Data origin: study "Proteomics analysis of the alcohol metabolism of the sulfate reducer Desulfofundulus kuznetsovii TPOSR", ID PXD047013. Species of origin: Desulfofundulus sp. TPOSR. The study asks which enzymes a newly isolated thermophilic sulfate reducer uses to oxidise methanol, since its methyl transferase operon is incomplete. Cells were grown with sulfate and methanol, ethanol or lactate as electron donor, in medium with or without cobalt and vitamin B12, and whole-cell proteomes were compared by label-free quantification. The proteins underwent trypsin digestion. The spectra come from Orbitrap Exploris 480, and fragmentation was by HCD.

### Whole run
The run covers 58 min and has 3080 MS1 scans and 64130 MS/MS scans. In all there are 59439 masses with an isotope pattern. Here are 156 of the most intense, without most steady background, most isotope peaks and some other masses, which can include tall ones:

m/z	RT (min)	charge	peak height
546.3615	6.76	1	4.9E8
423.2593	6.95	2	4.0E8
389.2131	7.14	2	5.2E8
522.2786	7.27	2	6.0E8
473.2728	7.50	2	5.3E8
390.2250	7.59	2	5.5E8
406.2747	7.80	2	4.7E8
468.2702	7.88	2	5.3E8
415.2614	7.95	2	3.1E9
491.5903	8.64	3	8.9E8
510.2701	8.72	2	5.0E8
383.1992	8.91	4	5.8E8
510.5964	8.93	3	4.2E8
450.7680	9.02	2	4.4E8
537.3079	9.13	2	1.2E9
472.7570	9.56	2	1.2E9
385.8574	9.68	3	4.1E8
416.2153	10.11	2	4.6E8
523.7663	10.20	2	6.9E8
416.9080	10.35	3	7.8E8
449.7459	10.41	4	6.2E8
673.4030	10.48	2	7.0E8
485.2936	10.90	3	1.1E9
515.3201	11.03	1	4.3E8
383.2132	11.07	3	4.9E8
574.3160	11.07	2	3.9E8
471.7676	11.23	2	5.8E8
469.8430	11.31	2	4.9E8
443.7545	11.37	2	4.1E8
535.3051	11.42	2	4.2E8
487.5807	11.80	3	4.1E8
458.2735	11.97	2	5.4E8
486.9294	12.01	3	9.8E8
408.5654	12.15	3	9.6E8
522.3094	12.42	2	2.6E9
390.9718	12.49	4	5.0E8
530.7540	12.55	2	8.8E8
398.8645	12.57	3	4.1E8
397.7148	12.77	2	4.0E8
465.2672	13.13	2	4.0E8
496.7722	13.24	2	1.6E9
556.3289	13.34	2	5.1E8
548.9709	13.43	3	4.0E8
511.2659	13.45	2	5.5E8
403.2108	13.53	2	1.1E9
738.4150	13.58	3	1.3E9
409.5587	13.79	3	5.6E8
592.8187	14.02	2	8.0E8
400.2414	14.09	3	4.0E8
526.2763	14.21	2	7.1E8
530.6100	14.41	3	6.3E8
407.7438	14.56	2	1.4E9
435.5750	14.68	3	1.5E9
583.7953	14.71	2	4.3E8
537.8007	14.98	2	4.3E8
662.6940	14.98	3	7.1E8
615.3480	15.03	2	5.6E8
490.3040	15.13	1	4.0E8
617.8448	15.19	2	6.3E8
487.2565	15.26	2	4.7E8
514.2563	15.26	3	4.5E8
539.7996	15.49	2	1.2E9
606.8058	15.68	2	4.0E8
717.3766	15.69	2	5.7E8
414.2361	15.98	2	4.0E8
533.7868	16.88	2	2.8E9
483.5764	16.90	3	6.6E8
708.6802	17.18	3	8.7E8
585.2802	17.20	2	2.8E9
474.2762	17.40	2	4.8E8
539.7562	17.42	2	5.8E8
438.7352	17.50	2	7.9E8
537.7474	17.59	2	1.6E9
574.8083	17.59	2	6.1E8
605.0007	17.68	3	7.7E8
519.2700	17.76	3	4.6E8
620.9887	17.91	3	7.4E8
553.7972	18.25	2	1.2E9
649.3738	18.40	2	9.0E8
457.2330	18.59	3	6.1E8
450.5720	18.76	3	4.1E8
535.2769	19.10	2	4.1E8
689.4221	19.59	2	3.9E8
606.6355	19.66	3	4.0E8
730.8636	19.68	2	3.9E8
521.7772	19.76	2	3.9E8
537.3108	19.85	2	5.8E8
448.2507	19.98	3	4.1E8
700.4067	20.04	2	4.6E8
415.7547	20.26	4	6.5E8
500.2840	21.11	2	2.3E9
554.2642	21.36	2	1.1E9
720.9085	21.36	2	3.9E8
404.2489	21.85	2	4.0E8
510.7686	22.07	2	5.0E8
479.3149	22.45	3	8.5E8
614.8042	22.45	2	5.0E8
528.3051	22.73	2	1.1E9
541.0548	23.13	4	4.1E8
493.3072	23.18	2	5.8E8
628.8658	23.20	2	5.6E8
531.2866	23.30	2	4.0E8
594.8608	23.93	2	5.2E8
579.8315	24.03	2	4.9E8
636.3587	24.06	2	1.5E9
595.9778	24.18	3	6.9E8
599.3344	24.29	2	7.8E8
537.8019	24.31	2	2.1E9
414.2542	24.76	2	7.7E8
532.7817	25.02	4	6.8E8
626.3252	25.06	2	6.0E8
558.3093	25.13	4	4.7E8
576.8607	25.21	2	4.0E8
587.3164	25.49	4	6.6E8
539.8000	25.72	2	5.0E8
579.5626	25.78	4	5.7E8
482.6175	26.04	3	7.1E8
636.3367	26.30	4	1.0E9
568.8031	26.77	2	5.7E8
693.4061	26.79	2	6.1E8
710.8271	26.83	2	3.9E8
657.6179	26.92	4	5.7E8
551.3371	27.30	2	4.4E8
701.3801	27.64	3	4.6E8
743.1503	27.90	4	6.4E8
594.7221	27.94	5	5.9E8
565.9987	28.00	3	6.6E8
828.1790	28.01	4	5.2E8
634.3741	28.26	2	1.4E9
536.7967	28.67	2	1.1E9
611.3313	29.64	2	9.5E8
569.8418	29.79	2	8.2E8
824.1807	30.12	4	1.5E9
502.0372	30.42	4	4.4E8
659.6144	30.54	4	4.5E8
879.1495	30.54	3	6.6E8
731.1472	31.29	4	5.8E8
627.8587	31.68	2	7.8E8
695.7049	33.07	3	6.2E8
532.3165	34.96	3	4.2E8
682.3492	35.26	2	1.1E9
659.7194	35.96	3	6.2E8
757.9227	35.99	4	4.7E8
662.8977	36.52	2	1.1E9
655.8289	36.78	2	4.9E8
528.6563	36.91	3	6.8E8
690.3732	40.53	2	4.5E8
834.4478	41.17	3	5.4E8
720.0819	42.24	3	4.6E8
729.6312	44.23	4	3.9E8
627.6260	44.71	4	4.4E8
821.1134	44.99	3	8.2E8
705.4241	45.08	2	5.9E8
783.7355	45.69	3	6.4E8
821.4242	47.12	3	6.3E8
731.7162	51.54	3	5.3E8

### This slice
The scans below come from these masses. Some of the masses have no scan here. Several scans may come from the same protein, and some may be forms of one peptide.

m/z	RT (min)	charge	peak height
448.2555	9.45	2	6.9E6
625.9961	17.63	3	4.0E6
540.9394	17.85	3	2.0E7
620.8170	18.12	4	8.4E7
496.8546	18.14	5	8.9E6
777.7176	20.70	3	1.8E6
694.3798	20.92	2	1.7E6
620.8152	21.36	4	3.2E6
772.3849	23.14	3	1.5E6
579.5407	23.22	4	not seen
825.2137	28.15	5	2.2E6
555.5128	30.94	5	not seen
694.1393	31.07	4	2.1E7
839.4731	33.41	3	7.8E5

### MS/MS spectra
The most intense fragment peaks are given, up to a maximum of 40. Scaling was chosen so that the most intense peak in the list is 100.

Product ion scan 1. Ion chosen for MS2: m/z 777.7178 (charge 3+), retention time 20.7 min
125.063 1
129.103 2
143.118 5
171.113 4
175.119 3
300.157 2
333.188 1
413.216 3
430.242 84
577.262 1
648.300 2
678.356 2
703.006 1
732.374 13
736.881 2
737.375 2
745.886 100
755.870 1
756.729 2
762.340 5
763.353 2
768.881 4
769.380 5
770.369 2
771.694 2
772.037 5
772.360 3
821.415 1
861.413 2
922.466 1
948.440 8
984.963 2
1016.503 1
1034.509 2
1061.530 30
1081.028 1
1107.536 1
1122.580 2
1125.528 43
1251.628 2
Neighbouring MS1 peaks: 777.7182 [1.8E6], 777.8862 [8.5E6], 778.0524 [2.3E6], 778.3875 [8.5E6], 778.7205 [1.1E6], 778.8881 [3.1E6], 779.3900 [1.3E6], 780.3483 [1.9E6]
Labelled peaks: 175.119 (y1), 333.188 (y3), 577.262 (y5), 648.300 (y6), 762.340 (y7), 861.413 (y8), 948.440 (y9), 1061.530 (y10), 1016.503 (y18^2), 1081.028 (y19^2), 171.113 (b2), 300.157 (b3), 1107.536 (b10), 143.118 (a2), 772.037 (prec-NH3^3)
Putative peptide: AVEFAKKEGM[+15.9949]YISVNAEDASR 0.99
From: Homocitrate synthase NifV (SAMN02745219_02409, A0A1M6IT90, Desulfofundulus thermosubterraneus)
Probably co-isolated: M[+15.9949]RESLTIYDPASR, charge 2, m/z 777.89; its peaks: 430.242 (y4), 821.415 (y7), 922.466 (y8), 1122.580 (y10), 1125.528 (b9), 1251.628 (y11)

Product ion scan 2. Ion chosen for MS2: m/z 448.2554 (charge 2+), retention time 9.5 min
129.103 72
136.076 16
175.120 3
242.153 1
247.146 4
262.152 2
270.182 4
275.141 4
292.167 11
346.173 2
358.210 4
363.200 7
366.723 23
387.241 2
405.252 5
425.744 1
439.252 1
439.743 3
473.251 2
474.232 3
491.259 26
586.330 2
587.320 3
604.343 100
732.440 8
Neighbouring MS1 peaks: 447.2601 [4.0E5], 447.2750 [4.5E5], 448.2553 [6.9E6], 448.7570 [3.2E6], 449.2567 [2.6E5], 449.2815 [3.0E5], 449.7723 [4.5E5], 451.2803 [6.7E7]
Labelled peaks: 175.120 (y1), 262.152 (y2), 363.200 (y3), 491.259 (y4), 604.343 (y5), 732.440 (y6), 366.723 (y6^2), 292.167 (b2), 405.252 (b3), 346.173 (y3-NH3), 473.251 (y4-H2O), 474.232 (y4-NH3), 586.330 (y5-H2O), 587.320 (y5-NH3), 358.210 (y6-NH3^2), 275.141 (b2-NH3), 387.241 (b3-H2O), 439.252 (prec-H2O^2), 439.743 (prec-NH3^2), 242.153 (int LQ), 136.076 (imm. Y)
Putative peptide: YKLQTSR 0.99
From: Homocitrate synthase NifV (SAMN02745219_02409, A0A1M6IT90, Desulfofundulus thermosubterraneus)

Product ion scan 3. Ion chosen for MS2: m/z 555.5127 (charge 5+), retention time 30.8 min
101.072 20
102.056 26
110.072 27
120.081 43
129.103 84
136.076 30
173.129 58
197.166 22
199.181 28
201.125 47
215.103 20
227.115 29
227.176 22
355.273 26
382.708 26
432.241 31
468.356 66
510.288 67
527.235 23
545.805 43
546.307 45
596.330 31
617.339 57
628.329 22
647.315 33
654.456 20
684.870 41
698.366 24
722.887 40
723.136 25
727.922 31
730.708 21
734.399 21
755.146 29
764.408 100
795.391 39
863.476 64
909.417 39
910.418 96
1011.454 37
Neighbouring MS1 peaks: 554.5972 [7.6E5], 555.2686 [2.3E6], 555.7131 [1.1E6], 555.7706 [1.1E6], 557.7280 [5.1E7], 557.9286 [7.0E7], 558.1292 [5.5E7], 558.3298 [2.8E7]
Labelled peaks: 546.307 (y4), 617.339 (y5), 764.408 (y6), 382.708 (y6^2), 863.476 (y7), 432.241 (y7^2), 510.288 (y9^2), 545.805 (y10^2), 596.330 (y11^2), 355.273 (b3), 468.356 (b4), 727.922 (b13^2), 129.103 (y1-H2O), 199.181 (int II-CO), 215.103 (int VD), 227.176 (int II), 101.072 (imm. Q), 102.056 (imm. E), 120.081 (imm. F)
Putative peptide: KIIIVDTTLRDGEQTAGVVFANREK 0.90
From: a variant or close relative of Homocitrate synthase NifV (SAMN02745219_02409, A0A1M6IT90, Desulfofundulus thermosubterraneus)

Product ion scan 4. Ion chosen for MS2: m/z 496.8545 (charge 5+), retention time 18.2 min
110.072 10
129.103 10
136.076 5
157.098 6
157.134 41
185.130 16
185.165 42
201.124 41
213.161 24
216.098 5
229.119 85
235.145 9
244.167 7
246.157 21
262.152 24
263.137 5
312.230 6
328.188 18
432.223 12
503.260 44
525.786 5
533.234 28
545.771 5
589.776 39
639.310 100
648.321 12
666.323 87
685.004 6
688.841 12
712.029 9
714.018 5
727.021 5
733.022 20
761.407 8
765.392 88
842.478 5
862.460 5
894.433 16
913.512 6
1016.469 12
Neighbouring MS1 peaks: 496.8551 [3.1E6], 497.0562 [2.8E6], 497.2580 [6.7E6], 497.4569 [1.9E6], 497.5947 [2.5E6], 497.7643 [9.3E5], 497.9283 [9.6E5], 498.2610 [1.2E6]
Labelled peaks: 244.167 (y2), 842.478 (y8), 913.512 (y9), 525.786 (y10^2), 685.004 (y19^3), 714.018 (y20^3), 733.022 (y21^3), 185.130 (b2), 129.103 (y1-H2O), 235.145 (y4-NH3^2), 157.134 (a2), 110.072 (imm. H)
Putative peptide: AIVGSNM[+15.9949]FAHESGIHADGALKNPK 0.90
From: Homocitrate synthase NifV (SAMN02745219_02409, A0A1M6IT90, Desulfofundulus thermosubterraneus)

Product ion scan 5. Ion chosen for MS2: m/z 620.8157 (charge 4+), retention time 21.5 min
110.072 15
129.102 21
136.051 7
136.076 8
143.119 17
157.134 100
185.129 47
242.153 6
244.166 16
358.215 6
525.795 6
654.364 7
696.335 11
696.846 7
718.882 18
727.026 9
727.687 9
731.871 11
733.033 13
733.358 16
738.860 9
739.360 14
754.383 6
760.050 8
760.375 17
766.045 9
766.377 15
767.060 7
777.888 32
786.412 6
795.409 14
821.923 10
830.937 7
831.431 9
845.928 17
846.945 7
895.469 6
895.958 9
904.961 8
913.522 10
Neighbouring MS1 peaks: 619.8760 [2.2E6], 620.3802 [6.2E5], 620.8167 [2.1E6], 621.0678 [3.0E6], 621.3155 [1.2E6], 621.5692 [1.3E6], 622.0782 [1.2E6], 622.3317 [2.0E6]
The same neutral mass as scan 4, in a different charge state, but 3 min later. Recurring here: scan 4's b2, y2, y9, y10^2 and y21^3.
Labelled peaks: 244.166 (y2), 358.215 (y3), 913.522 (y9), 525.795 (y10^2), 654.364 (y13^2), 718.882 (y14^2), 733.033 (y21^3), 766.045 (y22^3), 185.129 (b2), 129.102 (y1-H2O), 157.134 (a2), 242.153 (int GAL), 110.072 (imm. H), 766.377 (y22^3 isotope)
Putative peptide: AIVGSNM[+15.9949]FAHESGIHADGALKNPK 0.90
From: Homocitrate synthase NifV (SAMN02745219_02409, A0A1M6IT90, Desulfofundulus thermosubterraneus)

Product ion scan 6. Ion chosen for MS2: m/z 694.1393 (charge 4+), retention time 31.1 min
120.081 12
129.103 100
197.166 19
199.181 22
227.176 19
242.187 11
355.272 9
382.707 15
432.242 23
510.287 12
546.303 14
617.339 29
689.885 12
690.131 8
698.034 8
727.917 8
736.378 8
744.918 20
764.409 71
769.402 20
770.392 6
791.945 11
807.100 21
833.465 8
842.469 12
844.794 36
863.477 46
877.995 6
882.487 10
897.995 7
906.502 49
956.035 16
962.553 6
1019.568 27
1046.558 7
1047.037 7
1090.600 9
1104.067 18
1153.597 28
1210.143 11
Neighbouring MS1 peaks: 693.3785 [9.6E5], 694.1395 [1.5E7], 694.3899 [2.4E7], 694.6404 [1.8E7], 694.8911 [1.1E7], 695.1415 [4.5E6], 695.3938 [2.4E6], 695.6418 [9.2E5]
The same neutral mass as scan 3, in a different charge state and at about the same time. The peaks in common include that scan's b13^2, y4, y5, y6, y6^2, y7, y7^2 and y9^2.
Labelled peaks: 546.303 (y4), 617.339 (y5), 764.409 (y6), 382.707 (y6^2), 863.477 (y7), 432.242 (y7^2), 962.553 (y8), 1019.568 (y9), 510.287 (y9^2), 1090.600 (y10), 1046.558 (y19^2), 698.034 (y19^3), 1104.067 (y20^2), 736.378 (y20^3), 1153.597 (y21^2), 769.402 (y21^3), 1210.143 (y22^2), 807.100 (y22^3), 844.794 (y23^3), 882.487 (y24^3), 242.187 (b2), 355.272 (b3), 727.917 (b13^2), 791.945 (b14^2), 842.469 (b15^2), 877.995 (b16^2), 906.502 (b17^2), 956.035 (b18^2), 833.465 (b23^3), 129.103 (y1-H2O), 897.995 (b17-NH3^2), 689.885 (prec-NH3^4), 199.181 (int II-CO), 227.176 (int II), 120.081 (imm. F), 690.131 (prec-NH3^4 isotope)
Putative peptide: KIIIVDTTLRDGEQTAGVVFANREK 0.99
From: a variant or close relative of Homocitrate synthase NifV (SAMN02745219_02409, A0A1M6IT90, Desulfofundulus thermosubterraneus)

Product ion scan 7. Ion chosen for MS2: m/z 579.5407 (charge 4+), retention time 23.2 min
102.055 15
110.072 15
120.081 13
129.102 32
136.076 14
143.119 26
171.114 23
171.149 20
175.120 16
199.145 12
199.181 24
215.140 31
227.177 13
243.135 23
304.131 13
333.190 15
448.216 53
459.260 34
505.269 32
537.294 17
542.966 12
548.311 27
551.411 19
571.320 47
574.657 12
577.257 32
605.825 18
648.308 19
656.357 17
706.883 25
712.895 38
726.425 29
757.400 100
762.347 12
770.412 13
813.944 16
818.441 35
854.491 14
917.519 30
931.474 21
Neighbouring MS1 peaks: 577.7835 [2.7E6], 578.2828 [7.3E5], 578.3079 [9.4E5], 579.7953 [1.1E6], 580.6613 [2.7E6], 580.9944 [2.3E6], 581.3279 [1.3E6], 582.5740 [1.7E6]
Against scan 1, this peptide measures about 16.00 Da lighter. The peaks in common include scan 1's b2, y1, y3, y5, y6 and y7.
Labelled peaks: 175.120 (y1), 333.190 (y3), 448.216 (y4), 577.257 (y5), 648.308 (y6), 762.347 (y7), 171.114 (b2), 143.119 (a2), 102.055 (imm. E), 120.081 (imm. F), 136.076 (imm. Y)
Putative peptide: AVEFAKKEGMYISVNAEDASR 0.90
From: Homocitrate synthase NifV (SAMN02745219_02409, A0A1M6IT90, Desulfofundulus thermosubterraneus)

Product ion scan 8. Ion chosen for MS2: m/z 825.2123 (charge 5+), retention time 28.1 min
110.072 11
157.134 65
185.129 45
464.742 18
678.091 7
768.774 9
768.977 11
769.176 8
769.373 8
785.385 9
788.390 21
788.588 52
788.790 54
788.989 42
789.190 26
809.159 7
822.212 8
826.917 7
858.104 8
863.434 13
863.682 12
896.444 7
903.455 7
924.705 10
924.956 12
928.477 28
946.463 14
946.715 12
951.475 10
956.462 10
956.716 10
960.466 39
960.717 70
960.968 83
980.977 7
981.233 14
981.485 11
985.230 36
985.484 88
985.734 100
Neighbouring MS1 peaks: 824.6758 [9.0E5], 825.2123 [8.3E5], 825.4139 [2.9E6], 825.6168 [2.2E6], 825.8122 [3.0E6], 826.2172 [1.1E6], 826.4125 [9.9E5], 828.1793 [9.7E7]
Labelled peaks: 928.477 (y8), 464.742 (y8^2), 951.475 (y16^2), 903.455 (y24^3), 788.390 (y36^5), 185.129 (b2), 980.977 (b20-H2O^2), 157.134 (a2), 110.072 (imm. H), 788.588 (y36^5 isotope), 788.790 (y36^5 2nd isotope), 788.989 (y36^5 3rd isotope), 981.485 (b20-H2O^2 isotope)
Putative peptide: AIVGSNMFAHESGIHADGALKNPKTYEAFHPEEVGLER 0.60 / anything else 0.40
From: Homocitrate synthase NifV (SAMN02745219_02409, A0A1M6IT90, Desulfofundulus thermosubterraneus), if the peptide is right

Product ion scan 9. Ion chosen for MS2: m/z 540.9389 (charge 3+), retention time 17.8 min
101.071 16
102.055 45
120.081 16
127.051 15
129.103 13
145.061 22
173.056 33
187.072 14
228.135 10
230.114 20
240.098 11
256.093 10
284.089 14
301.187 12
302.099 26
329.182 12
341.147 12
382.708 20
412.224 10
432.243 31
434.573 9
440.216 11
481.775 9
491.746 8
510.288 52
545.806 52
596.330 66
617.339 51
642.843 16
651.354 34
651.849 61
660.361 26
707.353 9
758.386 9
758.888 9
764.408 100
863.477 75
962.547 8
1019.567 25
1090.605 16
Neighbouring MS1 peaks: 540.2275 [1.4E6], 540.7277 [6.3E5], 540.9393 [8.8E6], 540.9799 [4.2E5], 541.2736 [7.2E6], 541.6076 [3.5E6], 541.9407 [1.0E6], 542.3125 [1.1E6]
Against scan 3, the neutral mass is about 1152.73 Da lighter. The peaks in common include scan 3's y5, y6, y6^2, y7, y7^2, y9^2, y10^2 and y11^2.
Labelled peaks: 617.339 (y5), 764.408 (y6), 382.708 (y6^2), 863.477 (y7), 432.243 (y7^2), 962.547 (y8), 481.775 (y8^2), 1019.567 (y9), 510.288 (y9^2), 1090.605 (y10), 545.806 (y10^2), 596.330 (y11^2), 660.361 (y12^2), 173.056 (b2), 302.099 (b3), 129.103 (y1-H2O), 651.354 (y12-H2O^2), 651.849 (y12-NH3^2), 284.089 (b3-H2O), 145.061 (a2), 187.072 (int GE), 228.135 (int AGV), 230.114 (int QT), 329.182 (int TAGV), 101.071 (imm. Q), 102.055 (imm. E), 120.081 (imm. F)
Putative peptide: DGEQTAGVVFANREK 0.99
From: Homocitrate synthase NifV (SAMN02745219_02409, A0A1M6IT90, Desulfofundulus thermosubterraneus)

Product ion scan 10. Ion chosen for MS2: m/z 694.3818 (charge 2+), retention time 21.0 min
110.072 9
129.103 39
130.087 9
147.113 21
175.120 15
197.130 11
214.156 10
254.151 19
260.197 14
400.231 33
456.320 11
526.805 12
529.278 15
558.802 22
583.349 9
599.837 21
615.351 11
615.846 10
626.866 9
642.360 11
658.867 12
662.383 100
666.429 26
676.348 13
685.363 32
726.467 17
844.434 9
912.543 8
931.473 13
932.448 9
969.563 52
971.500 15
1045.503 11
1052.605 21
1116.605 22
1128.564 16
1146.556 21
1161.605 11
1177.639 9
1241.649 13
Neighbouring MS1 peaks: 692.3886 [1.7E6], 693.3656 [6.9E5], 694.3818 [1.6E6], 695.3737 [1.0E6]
Labelled peaks: 147.113 (y1), 260.197 (y2), 456.320 (y4), 726.467 (y6), 912.543 (y7), 969.563 (y8), 1116.605 (y9), 558.802 (y9^2), 615.351 (y10^2), 658.867 (y11^2), 932.448 (b8), 1128.564 (b10), 1241.649 (b11), 129.103 (y1-H2O), 130.087 (y1-NH3), 1052.605 (y9-CH4SO), 526.805 (y9-CH4SO^2), 583.349 (y10-CH4SO^2), 626.866 (y11-CH4SO^2), 254.151 (b3-H2O), 662.383 (prec-CH4SO^2)
Putative peptide: ASIM[+15.9949]GWNRPVIK 0.99
From: Homocitrate synthase NifV (SAMN02745219_02409, A0A1M6IT90, Desulfofundulus thermosubterraneus)

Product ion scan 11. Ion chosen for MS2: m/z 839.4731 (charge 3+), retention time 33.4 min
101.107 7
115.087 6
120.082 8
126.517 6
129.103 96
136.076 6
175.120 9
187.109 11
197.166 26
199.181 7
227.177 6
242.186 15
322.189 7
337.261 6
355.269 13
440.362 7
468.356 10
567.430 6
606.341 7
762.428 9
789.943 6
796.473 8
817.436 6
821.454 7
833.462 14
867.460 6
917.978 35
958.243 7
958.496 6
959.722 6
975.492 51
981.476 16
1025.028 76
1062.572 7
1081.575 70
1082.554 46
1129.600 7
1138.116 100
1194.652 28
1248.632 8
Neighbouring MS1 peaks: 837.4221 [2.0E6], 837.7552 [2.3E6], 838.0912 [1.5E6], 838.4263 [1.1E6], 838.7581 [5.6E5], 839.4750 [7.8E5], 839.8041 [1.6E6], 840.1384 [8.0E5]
Against scan 3, the neutral mass is about 257.13 Da lighter. Shared peaks include that scan's b3 and b4. Shifted by that mass: scan 3's y7 to 606.341 (y5 here).
Labelled peaks: 175.120 (y1), 606.341 (y5), 762.428 (y7), 833.462 (y8), 1062.572 (y10), 1248.632 (y12), 867.460 (y16^2), 917.978 (y17^2), 975.492 (y18^2), 1025.028 (y19^2), 1081.575 (y20^2), 1138.116 (y21^2), 1194.652 (y22^2), 242.186 (b2), 355.269 (b3), 468.356 (b4), 567.430 (b5), 1129.600 (y21-NH3^2), 337.261 (b3-H2O), 101.107 (a1), 440.362 (a4), 199.181 (int II-CO), 227.177 (int II), 120.082 (imm. F)
Putative peptide: KIIIVDTTLRDGEQTAGVVFANR 0.99
From: a variant or close relative of Homocitrate synthase NifV (SAMN02745219_02409, A0A1M6IT90, Desulfofundulus thermosubterraneus)

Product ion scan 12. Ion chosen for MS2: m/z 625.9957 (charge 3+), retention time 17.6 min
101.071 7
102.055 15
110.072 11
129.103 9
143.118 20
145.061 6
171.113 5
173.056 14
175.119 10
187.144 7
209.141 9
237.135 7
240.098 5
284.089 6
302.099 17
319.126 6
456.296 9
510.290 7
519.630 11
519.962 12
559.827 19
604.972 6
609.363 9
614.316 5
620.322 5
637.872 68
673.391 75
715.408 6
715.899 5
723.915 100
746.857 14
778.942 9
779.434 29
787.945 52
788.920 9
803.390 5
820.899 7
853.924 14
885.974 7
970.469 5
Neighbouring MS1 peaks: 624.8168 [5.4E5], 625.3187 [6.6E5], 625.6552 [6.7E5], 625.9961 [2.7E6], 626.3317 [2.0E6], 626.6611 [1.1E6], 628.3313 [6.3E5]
Compared with scan 9, the neutral mass is about 255.17 Da heavier. Shared peaks include that scan's b2 and b3. Shifted by that mass, divided by the ion's charge: that scan's y6^2 to 510.290 (y8^2 here), y7^2 to 559.827 (y9^2 here), y8^2 to 609.363 (y10^2 here), y9^2 to 637.872 (y11^2 here), y10^2 to 673.391 (y12^2 here).
Labelled peaks: 175.119 (y1), 510.290 (y8^2), 559.827 (y9^2), 609.363 (y10^2), 637.872 (y11^2), 673.391 (y12^2), 723.915 (y13^2), 787.945 (y14^2), 173.056 (b2), 302.099 (b3), 715.408 (y13-NH3^2), 778.942 (y14-H2O^2), 779.434 (y14-NH3^2), 284.089 (b3-H2O), 145.061 (a2), 620.322 (prec-NH3^3), 101.071 (imm. Q), 102.055 (imm. E)
Putative peptide: DGEQTAGVVFANREKVR 0.99
From: Homocitrate synthase NifV (SAMN02745219_02409, A0A1M6IT90, Desulfofundulus thermosubterraneus)

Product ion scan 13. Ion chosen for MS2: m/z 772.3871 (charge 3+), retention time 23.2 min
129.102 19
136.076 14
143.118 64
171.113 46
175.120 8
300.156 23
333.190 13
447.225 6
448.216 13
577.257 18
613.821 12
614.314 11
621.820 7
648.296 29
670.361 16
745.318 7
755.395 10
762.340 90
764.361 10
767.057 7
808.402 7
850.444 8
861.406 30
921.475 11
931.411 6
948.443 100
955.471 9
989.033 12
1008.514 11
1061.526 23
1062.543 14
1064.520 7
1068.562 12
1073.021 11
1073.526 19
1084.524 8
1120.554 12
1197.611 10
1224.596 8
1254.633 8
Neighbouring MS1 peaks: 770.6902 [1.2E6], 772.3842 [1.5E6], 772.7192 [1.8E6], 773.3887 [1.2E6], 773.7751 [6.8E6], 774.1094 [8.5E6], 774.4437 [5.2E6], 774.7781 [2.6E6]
Same neutral mass as scan 7, in a different charge state and at about the same time. Recurring here: scan 7's b2, y1, y3, y4, y5, y6 and y7.
Labelled peaks: 175.120 (y1), 333.190 (y3), 448.216 (y4), 577.257 (y5), 648.296 (y6), 762.340 (y7), 861.406 (y8), 948.443 (y9), 1061.526 (y10), 1224.596 (y11), 1073.021 (y19^2), 171.113 (b2), 300.156 (b3), 447.225 (b4), 1254.633 (b11), 745.318 (y7-NH3), 931.411 (y9-NH3), 143.118 (a2), 136.076 (imm. Y), 1073.526 (y19^2 isotope)
Putative peptide: AVEFAKKEGMYISVNAEDASR 0.99
From: Homocitrate synthase NifV (SAMN02745219_02409, A0A1M6IT90, Desulfofundulus thermosubterraneus)

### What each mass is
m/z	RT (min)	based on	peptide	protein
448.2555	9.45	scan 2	YKLQTSR	Homocitrate synthase NifV (A0A1M6IT90)
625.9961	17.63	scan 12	DGEQTAGVVFANREKVR	Homocitrate synthase NifV (A0A1M6IT90)
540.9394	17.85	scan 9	DGEQTAGVVFANREK	Homocitrate synthase NifV (A0A1M6IT90)
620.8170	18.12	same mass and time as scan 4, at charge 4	AIVGSNM[+15.9949]FAHESGIHADGALKNPK	Homocitrate synthase NifV (A0A1M6IT90)
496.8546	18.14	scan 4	AIVGSNM[+15.9949]FAHESGIHADGALKNPK	Homocitrate synthase NifV (A0A1M6IT90)
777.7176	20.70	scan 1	AVEFAKKEGM[+15.9949]YISVNAEDASR	Homocitrate synthase NifV (A0A1M6IT90)
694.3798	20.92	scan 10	ASIM[+15.9949]GWNRPVIK	Homocitrate synthase NifV (A0A1M6IT90)
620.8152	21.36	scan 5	AIVGSNM[+15.9949]FAHESGIHADGALKNPK	Homocitrate synthase NifV (A0A1M6IT90)
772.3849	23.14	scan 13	AVEFAKKEGMYISVNAEDASR	Homocitrate synthase NifV (A0A1M6IT90)
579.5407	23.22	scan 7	AVEFAKKEGMYISVNAEDASR	Homocitrate synthase NifV (A0A1M6IT90)
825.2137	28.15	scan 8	AIVGSNMFAHESGIHADGALKNPKTYEAFHPEEVGLER (uncertain)	Homocitrate synthase NifV (A0A1M6IT90), if the peptide is right
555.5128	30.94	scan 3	KIIIVDTTLRDGEQTAGVVFANREK	a variant or close relative of Homocitrate synthase NifV (A0A1M6IT90)
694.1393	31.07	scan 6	KIIIVDTTLRDGEQTAGVVFANREK	a variant or close relative of Homocitrate synthase NifV (A0A1M6IT90)
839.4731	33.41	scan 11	KIIIVDTTLRDGEQTAGVVFANR	a variant or close relative of Homocitrate synthase NifV (A0A1M6IT90)

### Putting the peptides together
- Scans 1, 2, 3, 4, 5, 6, 7, 9, 10, 11, 12 and 13: 8 peptides of Homocitrate synthase NifV (SAMN02745219_02409, A0A1M6IT90, Desulfofundulus thermosubterraneus) or of its close relatives. Scan 8 may belong here too.